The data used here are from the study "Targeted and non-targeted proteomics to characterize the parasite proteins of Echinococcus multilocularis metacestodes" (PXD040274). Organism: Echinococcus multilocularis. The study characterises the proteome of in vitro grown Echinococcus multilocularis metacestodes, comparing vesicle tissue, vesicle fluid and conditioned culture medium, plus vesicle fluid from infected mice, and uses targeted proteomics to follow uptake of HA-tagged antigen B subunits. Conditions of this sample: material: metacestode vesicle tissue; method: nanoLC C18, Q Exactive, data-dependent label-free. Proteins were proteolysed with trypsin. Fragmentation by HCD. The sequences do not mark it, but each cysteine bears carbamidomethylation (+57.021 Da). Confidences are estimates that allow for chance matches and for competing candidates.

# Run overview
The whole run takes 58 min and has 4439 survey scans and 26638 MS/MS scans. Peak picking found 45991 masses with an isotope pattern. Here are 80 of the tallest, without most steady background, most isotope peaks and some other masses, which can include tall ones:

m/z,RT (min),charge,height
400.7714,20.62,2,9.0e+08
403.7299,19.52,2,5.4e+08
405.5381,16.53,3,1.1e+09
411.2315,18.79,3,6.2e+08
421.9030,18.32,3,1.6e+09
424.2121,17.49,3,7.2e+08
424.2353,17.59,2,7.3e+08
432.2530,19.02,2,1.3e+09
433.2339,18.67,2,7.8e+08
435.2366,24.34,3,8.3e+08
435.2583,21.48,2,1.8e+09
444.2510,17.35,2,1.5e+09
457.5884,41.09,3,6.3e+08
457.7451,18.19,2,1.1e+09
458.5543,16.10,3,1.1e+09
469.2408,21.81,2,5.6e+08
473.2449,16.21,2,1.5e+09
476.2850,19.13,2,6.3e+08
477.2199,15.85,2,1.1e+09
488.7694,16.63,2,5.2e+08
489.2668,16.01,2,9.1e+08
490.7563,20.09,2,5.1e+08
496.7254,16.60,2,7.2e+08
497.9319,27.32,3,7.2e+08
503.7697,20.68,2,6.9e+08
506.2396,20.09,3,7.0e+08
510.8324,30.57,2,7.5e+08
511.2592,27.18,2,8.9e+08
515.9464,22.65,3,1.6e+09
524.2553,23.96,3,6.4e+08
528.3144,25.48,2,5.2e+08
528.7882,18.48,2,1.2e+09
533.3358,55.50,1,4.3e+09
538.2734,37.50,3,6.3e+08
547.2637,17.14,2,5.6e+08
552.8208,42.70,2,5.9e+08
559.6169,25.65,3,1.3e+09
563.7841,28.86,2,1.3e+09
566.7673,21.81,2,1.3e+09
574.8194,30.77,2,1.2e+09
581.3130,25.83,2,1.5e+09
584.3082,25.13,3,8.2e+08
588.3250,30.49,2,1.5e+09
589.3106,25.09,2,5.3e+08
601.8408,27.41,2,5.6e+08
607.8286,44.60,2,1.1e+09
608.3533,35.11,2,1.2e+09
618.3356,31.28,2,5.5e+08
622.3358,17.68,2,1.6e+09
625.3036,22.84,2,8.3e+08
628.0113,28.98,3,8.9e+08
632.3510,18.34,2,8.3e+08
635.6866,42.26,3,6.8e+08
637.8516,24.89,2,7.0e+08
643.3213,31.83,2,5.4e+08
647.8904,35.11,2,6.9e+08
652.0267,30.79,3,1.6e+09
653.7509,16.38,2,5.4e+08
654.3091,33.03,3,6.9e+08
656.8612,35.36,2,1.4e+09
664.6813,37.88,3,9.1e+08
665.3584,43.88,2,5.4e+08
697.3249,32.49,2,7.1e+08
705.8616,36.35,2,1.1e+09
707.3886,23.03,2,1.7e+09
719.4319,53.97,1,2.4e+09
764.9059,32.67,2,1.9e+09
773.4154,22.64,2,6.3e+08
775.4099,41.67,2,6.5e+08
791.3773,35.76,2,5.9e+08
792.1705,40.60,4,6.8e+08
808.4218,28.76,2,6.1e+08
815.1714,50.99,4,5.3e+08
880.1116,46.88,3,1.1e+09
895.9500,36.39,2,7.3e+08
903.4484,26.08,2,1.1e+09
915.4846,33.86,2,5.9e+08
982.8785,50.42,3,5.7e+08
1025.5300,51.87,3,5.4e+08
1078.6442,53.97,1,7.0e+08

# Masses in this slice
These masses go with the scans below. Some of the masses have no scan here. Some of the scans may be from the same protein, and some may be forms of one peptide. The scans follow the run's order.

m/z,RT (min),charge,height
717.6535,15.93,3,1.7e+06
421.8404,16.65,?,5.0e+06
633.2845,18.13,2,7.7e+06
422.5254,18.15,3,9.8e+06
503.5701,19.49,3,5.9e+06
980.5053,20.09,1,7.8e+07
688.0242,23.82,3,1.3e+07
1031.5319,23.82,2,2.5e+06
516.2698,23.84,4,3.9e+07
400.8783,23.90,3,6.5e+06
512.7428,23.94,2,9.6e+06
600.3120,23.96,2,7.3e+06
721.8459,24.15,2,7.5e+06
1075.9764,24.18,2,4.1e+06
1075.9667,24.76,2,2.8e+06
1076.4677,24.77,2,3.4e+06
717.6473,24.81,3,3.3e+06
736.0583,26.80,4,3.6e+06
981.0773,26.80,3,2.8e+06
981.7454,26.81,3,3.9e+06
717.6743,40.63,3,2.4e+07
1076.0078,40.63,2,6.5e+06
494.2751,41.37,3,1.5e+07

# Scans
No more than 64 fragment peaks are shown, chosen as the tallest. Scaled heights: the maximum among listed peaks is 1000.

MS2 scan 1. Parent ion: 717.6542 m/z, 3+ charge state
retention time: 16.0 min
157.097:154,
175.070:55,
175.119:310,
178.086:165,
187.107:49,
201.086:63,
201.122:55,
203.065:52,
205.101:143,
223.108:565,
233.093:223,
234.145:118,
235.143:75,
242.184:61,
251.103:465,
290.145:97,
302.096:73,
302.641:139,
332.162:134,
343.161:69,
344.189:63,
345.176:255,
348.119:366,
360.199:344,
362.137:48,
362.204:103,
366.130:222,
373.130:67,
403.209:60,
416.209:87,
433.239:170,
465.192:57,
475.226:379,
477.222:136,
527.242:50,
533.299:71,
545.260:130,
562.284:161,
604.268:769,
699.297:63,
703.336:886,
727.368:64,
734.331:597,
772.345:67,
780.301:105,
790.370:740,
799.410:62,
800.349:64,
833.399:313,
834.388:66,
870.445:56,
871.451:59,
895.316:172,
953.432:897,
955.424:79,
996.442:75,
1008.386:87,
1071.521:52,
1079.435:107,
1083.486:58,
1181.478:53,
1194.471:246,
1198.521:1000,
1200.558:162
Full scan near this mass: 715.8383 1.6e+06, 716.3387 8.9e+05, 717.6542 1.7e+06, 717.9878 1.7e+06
Peaks accounted for:
| m/z | ion |
|---|---|
| 1198.521 | b13-NH3 |
| 475.226 | y4 |
| 175.119 | y1 |
| 800.349 | b8 |
| 201.122 | a2 |
Interpretation: DLPASMANTGDAATSSANGDQR with an M+1 precursor [40%] or something unlisted [60%]

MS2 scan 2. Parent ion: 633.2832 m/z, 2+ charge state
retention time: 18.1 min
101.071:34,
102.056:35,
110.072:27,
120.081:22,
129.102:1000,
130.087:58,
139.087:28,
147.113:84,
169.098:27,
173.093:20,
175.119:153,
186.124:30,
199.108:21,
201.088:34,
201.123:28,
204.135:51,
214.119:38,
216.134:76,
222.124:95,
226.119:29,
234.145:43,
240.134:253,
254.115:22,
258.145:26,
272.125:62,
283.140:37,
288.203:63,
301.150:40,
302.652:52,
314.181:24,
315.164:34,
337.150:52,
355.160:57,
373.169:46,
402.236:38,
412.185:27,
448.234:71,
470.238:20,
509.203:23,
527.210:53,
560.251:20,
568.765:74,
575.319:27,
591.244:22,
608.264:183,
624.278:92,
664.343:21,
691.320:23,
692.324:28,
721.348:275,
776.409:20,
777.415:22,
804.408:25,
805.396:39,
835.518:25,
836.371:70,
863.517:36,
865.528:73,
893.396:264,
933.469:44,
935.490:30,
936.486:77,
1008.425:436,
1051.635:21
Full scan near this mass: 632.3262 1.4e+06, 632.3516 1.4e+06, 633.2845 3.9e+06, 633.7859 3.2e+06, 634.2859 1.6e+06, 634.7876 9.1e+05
Peaks accounted for:
| m/z | ion |
|---|---|
| 1008.425 | y8 |
| 721.348 | y5 |
| 893.396 | y7 |
| 240.134 | b2-H2O |
| 608.264 | y4 |
| 175.119 | y1 |
| 624.278 | parent-H2O^2 |
| 568.765 | y9^2 |
| 448.234 | y3 |
| 836.371 | y6 |
| 288.203 | y2 |
| 355.160 | b3-H2O |
| 527.210 | b5-H2O |
| 373.169 | b3 |
| 301.150 | KDG internal |
| 102.056 | a1 |
| 412.185 | b4-H2O |
| 258.145 | b2 |
| 591.244 | y4-NH3 |
| 560.251 | y9-NH3^2 |
Interpretation: EKDGDLCCLR [99%]

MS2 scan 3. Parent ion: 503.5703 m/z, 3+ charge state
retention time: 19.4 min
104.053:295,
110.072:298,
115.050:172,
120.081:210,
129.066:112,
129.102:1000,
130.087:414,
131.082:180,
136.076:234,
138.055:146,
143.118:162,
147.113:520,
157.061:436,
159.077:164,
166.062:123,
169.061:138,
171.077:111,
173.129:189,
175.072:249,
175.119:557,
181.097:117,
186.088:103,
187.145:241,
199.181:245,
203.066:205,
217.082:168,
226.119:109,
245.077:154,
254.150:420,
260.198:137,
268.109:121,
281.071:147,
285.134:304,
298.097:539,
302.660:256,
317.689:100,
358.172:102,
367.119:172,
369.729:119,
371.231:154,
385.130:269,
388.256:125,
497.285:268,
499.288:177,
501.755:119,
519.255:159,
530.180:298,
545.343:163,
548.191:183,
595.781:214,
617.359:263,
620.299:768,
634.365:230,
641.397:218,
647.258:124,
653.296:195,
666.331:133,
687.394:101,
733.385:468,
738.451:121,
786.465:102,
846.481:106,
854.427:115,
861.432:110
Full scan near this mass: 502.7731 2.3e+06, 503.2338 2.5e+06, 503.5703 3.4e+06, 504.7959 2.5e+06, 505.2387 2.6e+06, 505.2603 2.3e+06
Peaks accounted for:
| m/z | ion |
|---|---|
| 129.102 | y1-H2O |
| 298.097 | b2 |
| 147.113 | y1 |
| 130.087 | y1-NH3 |
| 530.180 | b4-H2O |
| 110.072 | imm H |
| 385.130 | b3 |
| 617.359 | y5 |
| 136.076 | imm Y |
| 548.191 | b4 |
| 499.288 | y4-NH3 |
| 367.119 | b3-H2O |
| 371.231 | y3-NH3 |
| 260.198 | y2 |
| 388.256 | y3 |
| 647.258 | b5 |
| 861.432 | y7 |
| 358.172 | TQQ internal |
Interpretation: CHSYVDETQQLK with an M+1 precursor [99%]

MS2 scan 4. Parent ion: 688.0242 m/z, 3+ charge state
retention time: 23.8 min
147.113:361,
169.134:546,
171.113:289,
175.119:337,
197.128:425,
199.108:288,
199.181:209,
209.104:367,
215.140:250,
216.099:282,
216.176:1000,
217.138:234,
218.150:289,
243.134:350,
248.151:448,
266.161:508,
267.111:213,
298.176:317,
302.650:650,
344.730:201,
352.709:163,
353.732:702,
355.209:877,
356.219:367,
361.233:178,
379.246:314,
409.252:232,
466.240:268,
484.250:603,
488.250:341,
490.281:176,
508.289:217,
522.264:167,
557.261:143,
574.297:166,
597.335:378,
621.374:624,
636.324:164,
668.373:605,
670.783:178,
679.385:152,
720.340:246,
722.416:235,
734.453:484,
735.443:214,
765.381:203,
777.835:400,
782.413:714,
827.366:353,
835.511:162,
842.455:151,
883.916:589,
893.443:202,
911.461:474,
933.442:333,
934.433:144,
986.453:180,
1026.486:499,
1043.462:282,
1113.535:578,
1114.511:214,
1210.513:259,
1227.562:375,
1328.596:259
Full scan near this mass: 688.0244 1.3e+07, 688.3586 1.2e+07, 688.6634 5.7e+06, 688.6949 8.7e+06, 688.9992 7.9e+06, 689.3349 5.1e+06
Peaks accounted for:
| m/z | ion |
|---|---|
| 355.209 | y3 |
| 782.413 | y7 |
| 621.374 | b5 |
| 668.373 | y6 |
| 484.250 | y4 |
| 266.161 | b2 |
| 1026.486 | y9 |
| 734.453 | b6 |
| 911.461 | y8 |
| 248.151 | b2-H2O |
| 197.128 | LT-H2O internal |
| 597.335 | y5 |
| 1227.562 | y11 |
| 209.104 | HA internal |
| 356.219 | IEL internal |
| 147.113 | y1 |
| 243.134 | IE internal |
| 379.246 | b3 |
| 218.150 | y2 |
| 216.099 | TN internal |
| 466.240 | y4-H2O |
| 1328.596 | y12 |
| 215.140 | LT internal |
| 409.252 | b7-H2O^2 |
| 508.289 | b4 |
| 267.111 | EH internal |
| 765.381 | y7-NH3 |
| 893.443 | y8-H2O |
| 361.233 | b3-H2O |
| 490.281 | b4-H2O |
| 835.511 | b7 |
| 557.261 | y10^2 |
Interpretation: HKIELLTNSDENAIEHAK [99%]

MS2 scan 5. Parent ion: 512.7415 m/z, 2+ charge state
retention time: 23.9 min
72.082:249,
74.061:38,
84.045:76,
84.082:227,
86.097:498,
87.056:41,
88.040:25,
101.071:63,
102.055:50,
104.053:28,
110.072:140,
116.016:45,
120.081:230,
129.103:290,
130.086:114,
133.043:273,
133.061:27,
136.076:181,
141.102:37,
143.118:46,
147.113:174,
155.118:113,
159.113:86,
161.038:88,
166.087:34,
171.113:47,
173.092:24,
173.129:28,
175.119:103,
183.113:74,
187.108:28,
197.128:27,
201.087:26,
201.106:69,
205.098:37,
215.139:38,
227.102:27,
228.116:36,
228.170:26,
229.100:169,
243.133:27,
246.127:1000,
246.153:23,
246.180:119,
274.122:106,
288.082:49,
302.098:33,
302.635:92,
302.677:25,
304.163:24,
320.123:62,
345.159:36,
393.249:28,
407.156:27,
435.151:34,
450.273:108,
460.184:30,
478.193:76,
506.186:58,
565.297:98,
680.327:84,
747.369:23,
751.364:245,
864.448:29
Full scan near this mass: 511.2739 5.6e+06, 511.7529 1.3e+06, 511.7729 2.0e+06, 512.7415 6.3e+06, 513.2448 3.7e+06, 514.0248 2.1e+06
Peaks accounted for:
| m/z | ion |
|---|---|
| 246.127 | a2 |
| 86.097 | imm L/I |
| 129.103 | y1-H2O |
| 133.043 | a1 |
| 72.082 | imm V |
| 751.364 | y7 |
| 120.081 | imm F |
| 84.082 | imm K-NH3 |
| 147.113 | y1 |
| 246.180 | y2 |
| 130.086 | y1-NH3 |
| 450.273 | y4 |
| 274.122 | b2 |
| 565.297 | y5 |
| 680.327 | y6 |
| 320.123 | DGF internal |
| 288.082 | DDG internal |
| 205.098 | GF internal |
| 345.159 | b3 |
| 435.151 | DDGF internal |
| 302.098 | ADD internal |
| 460.184 | b4 |
| 864.448 | y8 |
| 393.249 | y3 |
| 228.170 | y2-H2O |
| 88.040 | imm D |
| 304.163 | GFV internal |
Interpretation: CLADDGFVK [99%]

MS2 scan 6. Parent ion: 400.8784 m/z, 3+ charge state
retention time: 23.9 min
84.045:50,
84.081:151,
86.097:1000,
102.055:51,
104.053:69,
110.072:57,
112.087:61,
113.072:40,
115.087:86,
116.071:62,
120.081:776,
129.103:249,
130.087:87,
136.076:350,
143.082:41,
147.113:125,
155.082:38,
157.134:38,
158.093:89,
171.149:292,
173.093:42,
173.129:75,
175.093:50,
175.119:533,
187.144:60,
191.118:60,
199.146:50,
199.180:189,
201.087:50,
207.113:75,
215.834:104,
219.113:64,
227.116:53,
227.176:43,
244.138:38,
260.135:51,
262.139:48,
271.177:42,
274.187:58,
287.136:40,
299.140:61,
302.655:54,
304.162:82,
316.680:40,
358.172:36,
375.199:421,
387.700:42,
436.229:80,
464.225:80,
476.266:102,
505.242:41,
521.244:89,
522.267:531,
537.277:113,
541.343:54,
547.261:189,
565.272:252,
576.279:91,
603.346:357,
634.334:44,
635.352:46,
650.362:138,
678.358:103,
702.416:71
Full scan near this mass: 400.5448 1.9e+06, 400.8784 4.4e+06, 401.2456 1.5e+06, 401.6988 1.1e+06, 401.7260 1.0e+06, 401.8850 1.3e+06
Peaks accounted for:
| m/z | ion |
|---|---|
| 86.097 | imm L/I |
| 120.081 | imm F |
| 175.119 | y1 |
| 522.267 | y4 |
| 375.199 | y3 |
| 136.076 | imm Y |
| 565.272 | b5 |
| 547.261 | b5-H2O |
| 650.362 | a6 |
| 537.277 | a5 |
| 678.358 | b6 |
| 158.093 | y1-NH3 |
| 304.162 | y2 |
| 464.225 | b4 |
| 436.229 | a4 |
| 219.113 | FA internal |
| 112.087 | imm R-NH3 |
| 191.118 | FA-CO internal |
| 227.116 | b2-NH3 |
| 102.055 | imm E |
| 84.045 | imm E-H2O |
| 201.087 | AE internal |
| 635.352 | y5 |
| 173.093 | AE-CO internal |
| 505.242 | y4-NH3 |
| 287.136 | y2-NH3 |
| 244.138 | b2 |
| 358.172 | y3-NH3 |
Interpretation: SRGYTLFAER with an M+1 precursor [99%]

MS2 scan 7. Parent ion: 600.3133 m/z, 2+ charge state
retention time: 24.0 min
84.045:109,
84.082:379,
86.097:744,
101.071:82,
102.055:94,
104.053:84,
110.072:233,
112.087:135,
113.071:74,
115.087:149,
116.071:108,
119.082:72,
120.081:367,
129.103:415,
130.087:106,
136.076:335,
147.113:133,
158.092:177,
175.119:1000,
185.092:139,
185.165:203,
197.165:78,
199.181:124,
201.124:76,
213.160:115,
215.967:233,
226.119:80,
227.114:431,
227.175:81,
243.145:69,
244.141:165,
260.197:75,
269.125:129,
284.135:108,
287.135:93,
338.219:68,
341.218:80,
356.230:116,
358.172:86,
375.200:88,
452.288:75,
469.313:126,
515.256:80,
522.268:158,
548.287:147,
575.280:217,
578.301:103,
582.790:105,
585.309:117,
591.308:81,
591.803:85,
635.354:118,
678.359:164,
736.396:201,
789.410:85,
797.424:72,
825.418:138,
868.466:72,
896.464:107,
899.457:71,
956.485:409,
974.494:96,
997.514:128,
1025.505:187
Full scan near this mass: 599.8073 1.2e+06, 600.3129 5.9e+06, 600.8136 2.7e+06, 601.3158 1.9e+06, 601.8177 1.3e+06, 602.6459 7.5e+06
Peaks accounted for:
| m/z | ion |
|---|---|
| 175.119 | y1 |
| 86.097 | imm L/I |
| 227.114 | b2-NH3 |
| 956.485 | y8 |
| 120.081 | imm F |
| 136.076 | imm Y |
| 736.396 | y6 |
| 1025.505 | b9 |
| 158.092 | y1-NH3 |
| 244.141 | b2 |
| 678.359 | b6 |
| 522.268 | y4 |
| 548.287 | y9-NH3^2 |
| 112.087 | imm R-NH3 |
| 997.514 | a9 |
| 635.354 | y5 |
| 84.045 | imm E-H2O |
| 284.135 | b3-NH3 |
| 896.464 | b8 |
| 102.055 | imm E |
| 287.135 | y2-NH3 |
| 375.200 | y3 |
| 358.172 | y3-NH3 |
| 591.803 | parent-NH3^2 |
| 591.308 | parent-H2O^2 |
| 868.466 | a8 |
| 899.457 | y7 |
Interpretation: SRGYTLFAER [99%]

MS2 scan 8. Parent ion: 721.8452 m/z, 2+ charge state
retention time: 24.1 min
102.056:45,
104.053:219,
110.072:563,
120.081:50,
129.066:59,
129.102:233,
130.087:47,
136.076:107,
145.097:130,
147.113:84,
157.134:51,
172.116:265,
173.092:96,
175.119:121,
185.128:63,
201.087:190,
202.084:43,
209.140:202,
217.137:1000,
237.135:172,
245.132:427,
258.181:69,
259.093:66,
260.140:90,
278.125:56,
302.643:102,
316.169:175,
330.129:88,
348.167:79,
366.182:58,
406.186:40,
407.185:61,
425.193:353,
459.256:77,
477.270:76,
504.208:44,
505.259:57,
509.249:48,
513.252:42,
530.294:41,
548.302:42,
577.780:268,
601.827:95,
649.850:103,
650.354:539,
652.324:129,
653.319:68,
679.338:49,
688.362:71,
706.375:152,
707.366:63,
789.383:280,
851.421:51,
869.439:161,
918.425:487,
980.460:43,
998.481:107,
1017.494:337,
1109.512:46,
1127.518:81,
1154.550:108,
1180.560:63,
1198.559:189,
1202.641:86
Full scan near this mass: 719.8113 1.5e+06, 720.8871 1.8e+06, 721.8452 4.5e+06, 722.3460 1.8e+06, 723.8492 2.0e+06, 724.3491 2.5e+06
Peaks accounted for:
| m/z | ion |
|---|---|
| 110.072 | imm H |
| 918.425 | y7 |
| 425.193 | b3 |
| 1017.494 | y8 |
| 789.383 | y6 |
| 577.780 | y9^2 |
| 652.324 | y5 |
| 175.119 | y1 |
| 1154.550 | y9 |
| 260.140 | a2 |
| 407.185 | b3-H2O |
| 505.259 | y4 |
| 120.081 | imm F |
| 509.249 | y8^2 |
| 102.056 | imm E |
| 406.186 | y3 |
Interpretation: TWHVEHFVCAR with an M+1 precursor [99%]

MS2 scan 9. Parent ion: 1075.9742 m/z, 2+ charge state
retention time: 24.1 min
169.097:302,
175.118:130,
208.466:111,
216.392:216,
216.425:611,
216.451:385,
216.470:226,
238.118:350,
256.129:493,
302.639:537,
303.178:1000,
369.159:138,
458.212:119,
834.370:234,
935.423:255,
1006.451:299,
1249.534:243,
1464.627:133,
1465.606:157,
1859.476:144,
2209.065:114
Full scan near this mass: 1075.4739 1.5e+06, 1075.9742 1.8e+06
Peaks accounted for:
| m/z | ion |
|---|---|
| 303.178 | y2 |
| 256.129 | PAS internal |
| 238.118 | PAS-H2O internal |
| 1006.451 | y10 |
| 935.423 | y9 |
| 1249.534 | y13 |
| 834.370 | y8 |
| 1464.627 | y15 |
| 175.118 | y1 |
Interpretation: DLPASMANTGDAATSSANGDQR with an M+1 precursor [90%]

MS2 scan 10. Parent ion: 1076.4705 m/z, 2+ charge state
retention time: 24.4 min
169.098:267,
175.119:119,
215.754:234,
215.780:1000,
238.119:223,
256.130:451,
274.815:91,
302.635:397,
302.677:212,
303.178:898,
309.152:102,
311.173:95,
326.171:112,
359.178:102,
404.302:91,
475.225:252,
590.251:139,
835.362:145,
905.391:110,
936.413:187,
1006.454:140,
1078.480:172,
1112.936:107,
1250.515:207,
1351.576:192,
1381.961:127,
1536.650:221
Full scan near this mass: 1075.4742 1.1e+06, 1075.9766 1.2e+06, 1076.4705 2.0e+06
Peaks accounted for:
| m/z | ion |
|---|---|
| 303.178 | y2 |
| 256.130 | PAS internal |
| 169.098 | PA internal |
| 475.225 | y4 |
| 238.119 | PAS-H2O internal |
| 1536.650 | y16 |
| 1250.515 | y13 |
| 1351.576 | y14 |
| 936.413 | y9 |
| 1078.480 | y11 |
| 835.362 | y8 |
| 590.251 | y5 |
| 175.119 | y1 |
| 326.171 | b3 |
Interpretation: DLPASMANTGDAATSSAN(+0.98)GDQR with an M+1 precursor [85%] or something unlisted [15%]

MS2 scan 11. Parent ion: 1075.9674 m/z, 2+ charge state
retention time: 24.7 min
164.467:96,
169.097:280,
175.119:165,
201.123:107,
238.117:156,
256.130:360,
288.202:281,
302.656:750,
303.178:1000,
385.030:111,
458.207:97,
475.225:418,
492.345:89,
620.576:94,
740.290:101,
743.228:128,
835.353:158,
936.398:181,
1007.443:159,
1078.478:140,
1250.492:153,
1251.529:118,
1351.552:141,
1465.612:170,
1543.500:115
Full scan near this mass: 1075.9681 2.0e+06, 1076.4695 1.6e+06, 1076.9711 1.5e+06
Peaks accounted for:
| m/z | ion |
|---|---|
| 303.178 | y2 |
| 475.225 | y4 |
| 256.130 | PAS internal |
| 169.097 | PA internal |
| 936.398 | y9 |
| 1465.612 | y15 |
| 175.119 | y1 |
| 1007.443 | y10 |
| 835.353 | y8 |
| 238.117 | PAS-H2O internal |
| 1351.552 | y14 |
| 1078.478 | y11 |
| 201.123 | a2 |
| 458.207 | PASMA internal |
Interpretation: DLPASMANTGDAATSSAN(+0.98)GDQR [90%]

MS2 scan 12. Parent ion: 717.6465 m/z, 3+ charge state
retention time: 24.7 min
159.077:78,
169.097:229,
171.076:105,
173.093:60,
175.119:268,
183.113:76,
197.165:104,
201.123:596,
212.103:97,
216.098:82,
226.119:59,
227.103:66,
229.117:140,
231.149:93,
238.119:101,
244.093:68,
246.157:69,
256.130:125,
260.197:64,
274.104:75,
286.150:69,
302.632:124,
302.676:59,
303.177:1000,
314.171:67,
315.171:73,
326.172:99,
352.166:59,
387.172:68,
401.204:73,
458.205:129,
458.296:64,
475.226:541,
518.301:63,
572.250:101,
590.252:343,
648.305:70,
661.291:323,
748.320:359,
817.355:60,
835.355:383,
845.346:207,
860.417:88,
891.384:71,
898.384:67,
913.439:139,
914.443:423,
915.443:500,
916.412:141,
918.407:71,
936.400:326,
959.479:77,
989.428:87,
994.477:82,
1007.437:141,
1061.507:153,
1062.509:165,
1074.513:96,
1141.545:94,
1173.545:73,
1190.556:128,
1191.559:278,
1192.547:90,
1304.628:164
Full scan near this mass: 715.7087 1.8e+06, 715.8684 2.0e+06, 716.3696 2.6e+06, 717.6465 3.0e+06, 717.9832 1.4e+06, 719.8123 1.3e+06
Same neutral mass as scan 11, at another charge and at about the same time. Recurring here: scan 11's y1, y2, y4, y8, y9 and y10.
Peaks accounted for:
| m/z | ion |
|---|---|
| 303.177 | y2 |
| 201.123 | a2 |
| 475.226 | y4 |
| 835.355 | y8 |
| 748.320 | y7 |
| 590.252 | y5 |
| 936.400 | y9 |
| 661.291 | y6 |
| 175.119 | y1 |
| 169.097 | PA internal |
| 1007.437 | y10 |
| 229.117 | b2 |
| 458.205 | PASMA internal |
| 256.130 | PAS internal |
| 238.119 | y4^2 |
| 572.250 | PASMAN internal |
| 326.172 | b3 |
| 989.428 | y10-H2O |
| 216.098 | NT internal |
| 159.077 | AS internal |
| 274.104 | TGD internal |
| 286.150 | y2-NH3 |
| 387.172 | PASM internal |
| 244.093 | DQ internal |
| 173.093 | AT internal |
Interpretation: DLPASMANTGDAATSSAN(+0.98)GDQR [99%]

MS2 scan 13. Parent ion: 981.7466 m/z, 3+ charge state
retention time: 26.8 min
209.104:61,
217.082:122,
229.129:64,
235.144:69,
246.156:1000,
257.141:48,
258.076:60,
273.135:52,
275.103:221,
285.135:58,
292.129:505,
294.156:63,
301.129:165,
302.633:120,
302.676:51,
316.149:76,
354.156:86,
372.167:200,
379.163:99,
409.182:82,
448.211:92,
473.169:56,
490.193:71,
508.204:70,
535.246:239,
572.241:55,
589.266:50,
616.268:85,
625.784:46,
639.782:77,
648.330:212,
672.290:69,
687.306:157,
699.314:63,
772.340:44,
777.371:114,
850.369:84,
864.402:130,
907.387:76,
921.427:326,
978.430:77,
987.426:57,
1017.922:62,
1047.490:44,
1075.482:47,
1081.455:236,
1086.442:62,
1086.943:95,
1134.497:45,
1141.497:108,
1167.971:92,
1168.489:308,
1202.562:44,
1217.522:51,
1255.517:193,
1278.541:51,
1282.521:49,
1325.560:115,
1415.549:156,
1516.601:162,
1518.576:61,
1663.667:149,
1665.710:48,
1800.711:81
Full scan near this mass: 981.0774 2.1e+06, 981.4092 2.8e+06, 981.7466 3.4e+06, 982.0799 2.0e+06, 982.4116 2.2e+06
Peaks accounted for:
| m/z | ion |
|---|---|
| 246.156 | y2 |
| 292.129 | b2 |
| 921.427 | y9 |
| 1168.489 | y11 |
| 535.246 | y5 |
| 1081.455 | y10 |
| 275.103 | b2-NH3 |
| 648.330 | y6 |
| 372.167 | YHA internal |
| 1255.517 | y12 |
| 301.129 | YH internal |
| 1516.601 | y14 |
| 1415.549 | y13 |
| 1663.667 | y15 |
| 864.402 | y8 |
| 217.082 | SE internal |
| 1325.560 | y23^2 |
| 777.371 | y7 |
| 1141.497 | b9 |
| 379.163 | b3 |
| 1086.943 | y19^2 M+1 |
| 448.211 | y4 |
| 1167.971 | y20^2 |
| 1800.711 | y16 |
| 978.430 | b8 |
| 639.782 | b10^2 |
| 907.387 | b7 |
| 316.149 | SEV internal |
| 490.193 | b4-H2O |
| 508.204 | b4 |
| 229.129 | y2-NH3 |
| 1086.442 | y19^2 |
| 1017.922 | y18^2 |
| 209.104 | HA internal |
| 285.135 | HF internal |
| 273.135 | YH-CO internal |
| 1278.541 | b10 |
| 1217.522 | y21^2 |
| 589.266 | b5-H2O |
| 1282.521 | b22-NH3^2 |
| 257.141 | HF-CO internal |
Interpretation: YQSEVYHAYHFTCSSCGSELSSDAR with an M+2 precursor [99%]

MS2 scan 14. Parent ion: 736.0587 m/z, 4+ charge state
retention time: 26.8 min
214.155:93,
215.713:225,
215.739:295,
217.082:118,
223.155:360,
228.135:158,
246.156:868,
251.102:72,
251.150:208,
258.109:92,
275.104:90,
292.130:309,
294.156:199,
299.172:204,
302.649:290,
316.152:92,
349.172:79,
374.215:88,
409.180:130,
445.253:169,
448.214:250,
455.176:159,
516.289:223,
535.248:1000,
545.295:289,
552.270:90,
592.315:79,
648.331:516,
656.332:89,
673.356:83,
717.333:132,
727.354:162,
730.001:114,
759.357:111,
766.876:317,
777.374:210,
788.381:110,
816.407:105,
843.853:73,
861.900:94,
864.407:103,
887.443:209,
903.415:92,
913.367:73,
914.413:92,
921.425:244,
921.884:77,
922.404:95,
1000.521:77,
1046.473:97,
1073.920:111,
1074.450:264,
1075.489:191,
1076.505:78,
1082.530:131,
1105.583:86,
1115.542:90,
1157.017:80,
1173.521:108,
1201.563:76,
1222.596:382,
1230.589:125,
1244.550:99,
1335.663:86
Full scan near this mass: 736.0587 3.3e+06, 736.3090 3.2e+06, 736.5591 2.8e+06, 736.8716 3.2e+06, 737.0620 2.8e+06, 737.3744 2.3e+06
Peaks accounted for:
| m/z | ion |
|---|---|
| 535.248 | y5 |
| 246.156 | y2 |
| 648.331 | y6 |
| 292.130 | b2 |
| 448.214 | y4 |
| 921.425 | y9 |
| 777.374 | y7 |
| 759.357 | y7-H2O |
| 1073.920 | b18-H2O^2 |
| 864.407 | y8 |
| 903.415 | y9-H2O |
| 316.152 | y6-NH3^2 |
| 275.104 | b2-NH3 |
| 921.884 | b15-H2O^2 |
| 843.853 | b13^2 |
Interpretation: YQSEVYHAYHFTCSSCGSELSSDAR [90%]

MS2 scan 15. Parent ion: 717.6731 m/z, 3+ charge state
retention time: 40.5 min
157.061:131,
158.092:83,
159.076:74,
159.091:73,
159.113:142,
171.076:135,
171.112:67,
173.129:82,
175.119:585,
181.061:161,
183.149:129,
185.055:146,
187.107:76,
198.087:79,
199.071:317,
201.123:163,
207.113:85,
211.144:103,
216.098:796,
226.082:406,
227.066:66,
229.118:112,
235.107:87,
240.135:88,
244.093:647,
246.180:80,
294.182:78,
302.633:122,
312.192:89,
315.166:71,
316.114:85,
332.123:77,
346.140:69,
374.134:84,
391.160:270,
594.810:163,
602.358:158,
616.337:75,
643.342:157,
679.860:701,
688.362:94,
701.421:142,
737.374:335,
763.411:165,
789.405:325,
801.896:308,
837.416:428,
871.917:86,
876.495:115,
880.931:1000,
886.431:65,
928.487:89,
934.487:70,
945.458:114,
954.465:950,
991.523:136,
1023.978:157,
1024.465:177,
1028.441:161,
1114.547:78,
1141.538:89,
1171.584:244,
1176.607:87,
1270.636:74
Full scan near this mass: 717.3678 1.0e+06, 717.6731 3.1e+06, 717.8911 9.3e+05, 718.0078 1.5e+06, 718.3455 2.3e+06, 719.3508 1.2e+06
Peaks accounted for:
| m/z | ion |
|---|---|
| 880.931 | y15^2 |
| 954.465 | y16^2 |
| 216.098 | a2 |
| 679.860 | y11^2 |
| 244.093 | b2 |
| 175.119 | y1 |
| 837.416 | y14^2 |
| 226.082 | b2-H2O |
| 737.374 | y12^2 |
| 789.405 | y6 |
| 801.896 | y13^2 |
| 391.160 | b3 |
| 1171.584 | y9-NH3 |
| 594.810 | y9^2 |
| 945.458 | y16-H2O^2 |
| 928.487 | y7-NH3 |
| 235.107 | FS internal |
| 871.917 | y15-H2O^2 |
| 207.113 | FS-CO internal |
| 316.114 | AED internal |
| 374.134 | b3-NH3 |
| 158.092 | y1-NH3 |
| 159.076 | SA internal |
| 159.091 | imm W |
| 171.112 | AV internal |
| 227.066 | b2-NH3 |
Interpretation: NEFSAEDAVGWRPSWLMR [99%]
Likely interfering peptide: GSLGQDLFDQVVR/2 at m/z 717.37, with b4 315.166, y5 616.337, y6 763.411, y7 876.495, y8 991.523, y10 1176.607

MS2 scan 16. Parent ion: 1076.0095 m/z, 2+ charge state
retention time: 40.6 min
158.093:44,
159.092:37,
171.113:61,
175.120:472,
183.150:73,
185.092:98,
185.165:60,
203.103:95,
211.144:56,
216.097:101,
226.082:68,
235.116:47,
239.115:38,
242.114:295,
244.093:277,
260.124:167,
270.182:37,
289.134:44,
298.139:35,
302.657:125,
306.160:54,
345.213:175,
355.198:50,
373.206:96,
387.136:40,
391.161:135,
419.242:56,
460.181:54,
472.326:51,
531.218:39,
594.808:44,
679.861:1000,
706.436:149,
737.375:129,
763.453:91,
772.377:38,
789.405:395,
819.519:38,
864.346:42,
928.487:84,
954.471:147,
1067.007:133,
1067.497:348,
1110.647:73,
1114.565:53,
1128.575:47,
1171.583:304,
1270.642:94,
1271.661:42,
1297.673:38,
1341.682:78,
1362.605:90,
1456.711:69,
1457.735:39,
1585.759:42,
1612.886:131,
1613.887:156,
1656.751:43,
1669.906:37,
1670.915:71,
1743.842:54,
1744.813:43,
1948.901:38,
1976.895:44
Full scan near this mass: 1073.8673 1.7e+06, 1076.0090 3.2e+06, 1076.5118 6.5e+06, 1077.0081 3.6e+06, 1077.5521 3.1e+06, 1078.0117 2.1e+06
The same neutral mass as scan 15, in a different charge state and at about the same time. Recurring here: that scan's b2, b3, y1, y6, y9^2, y11^2, y12^2 and y16^2.
Peaks accounted for:
| m/z | ion |
|---|---|
| 679.861 | y11^2 |
| 175.120 | y1 |
| 789.405 | y6 |
| 1067.497 | parent-NH3^2 |
| 1171.583 | y9-NH3 |
| 244.093 | b2 |
| 954.471 | y16^2 |
| 391.161 | b3 |
| 1067.007 | parent-H2O^2 |
| 737.375 | y12^2 |
| 216.097 | a2 |
| 185.092 | PS internal |
| 1270.642 | y10-NH3 |
| 1362.605 | b12 |
| 928.487 | y7-NH3 |
| 1341.682 | y11-NH3 |
| 1456.711 | y12-NH3 |
| 226.082 | b2-H2O |
| 171.113 | AV internal |
| 419.242 | y3 |
| 1743.842 | y15-NH3 |
| 306.160 | y2 |
| 460.181 | b4-H2O |
| 1114.565 | y8-NH3 |
| 158.093 | y1-NH3 |
| 289.134 | y2-NH3 |
| 594.808 | y9^2 |
| 1976.895 | b17 |
| 864.346 | b8 |
| 1585.759 | y13-NH3 |
| 531.218 | b5-H2O |
| 772.377 | y6-NH3 |
| 1948.901 | a17 |
| 159.092 | imm W |
Interpretation: NEFSAEDAVGWRPSWLMR [99%]

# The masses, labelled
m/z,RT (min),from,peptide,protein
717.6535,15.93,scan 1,DLPASMANTGDAATSSANGDQR with an M+1 precursor (only a guess),"GCS light chain (A0A068YG87), if the peptide is right"
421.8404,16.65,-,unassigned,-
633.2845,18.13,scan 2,EKDGDLCCLR,LIM and senescent cell antigen containing (A0A087W0K2)
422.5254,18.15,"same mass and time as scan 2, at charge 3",EKDGDLCCLR,LIM and senescent cell antigen containing (A0A087W0K2)
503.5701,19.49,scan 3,CHSYVDETQQLK with an M+1 precursor,LIM and senescent cell antigen containing (A0A087W0K2)
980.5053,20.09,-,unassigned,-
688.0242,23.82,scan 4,HKIELLTNSDENAIEHAK,Aminoacyl tRNA synthase complex interacting (A0A068YIZ3)
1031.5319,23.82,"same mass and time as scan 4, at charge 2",HKIELLTNSDENAIEHAK,Aminoacyl tRNA synthase complex interacting (A0A068YIZ3)
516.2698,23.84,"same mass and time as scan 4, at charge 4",HKIELLTNSDENAIEHAK,Aminoacyl tRNA synthase complex interacting (A0A068YIZ3)
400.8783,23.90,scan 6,SRGYTLFAER with an M+1 precursor,GCS light chain (A0A068YG87)
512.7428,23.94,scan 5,CLADDGFVK,LIM and senescent cell antigen containing (A0A087W0K2)
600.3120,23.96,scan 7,SRGYTLFAER,GCS light chain (A0A068YG87)
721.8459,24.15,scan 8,TWHVEHFVCAR with an M+1 precursor,LIM and senescent cell antigen containing (A0A087W0K2)
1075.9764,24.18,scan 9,DLPASMANTGDAATSSANGDQR with an M+1 precursor,GCS light chain (A0A068YG87)
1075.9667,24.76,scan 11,DLPASMANTGDAATSSAN(+0.98)GDQR,GCS light chain (A0A068YG87)
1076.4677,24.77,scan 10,DLPASMANTGDAATSSAN(+0.98)GDQR with an M+1 precursor,GCS light chain (A0A068YG87)
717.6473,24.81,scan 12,DLPASMANTGDAATSSAN(+0.98)GDQR,GCS light chain (A0A068YG87)
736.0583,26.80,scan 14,YQSEVYHAYHFTCSSCGSELSSDAR,LIM and senescent cell antigen containing (A0A087W0K2)
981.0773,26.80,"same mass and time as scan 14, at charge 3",YQSEVYHAYHFTCSSCGSELSSDAR,LIM and senescent cell antigen containing (A0A087W0K2)
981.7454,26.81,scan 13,YQSEVYHAYHFTCSSCGSELSSDAR with an M+2 precursor,LIM and senescent cell antigen containing (A0A087W0K2)
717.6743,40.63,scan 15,NEFSAEDAVGWRPSWLMR,GCS light chain (A0A068YG87)
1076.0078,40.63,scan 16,NEFSAEDAVGWRPSWLMR,GCS light chain (A0A068YG87)
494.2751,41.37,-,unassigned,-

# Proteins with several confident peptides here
- Scans 2, 3, 5, 8, 13 and 14: 5 peptides of LIM and senescent cell antigen containing (EmuJ_000195700, A0A087W0K2). These scans cover residues 135-143, 170-216 and 244-254 of its 411 residues.
- Scans 6, 7, 9, 10, 11, 12, 15 and 16: 3 peptides of GCS light chain (EmuJ_000887650, A0A068YG87). These scans cover residues 236-253 and 266-297 of its 300 residues. Scan 1 may belong here too.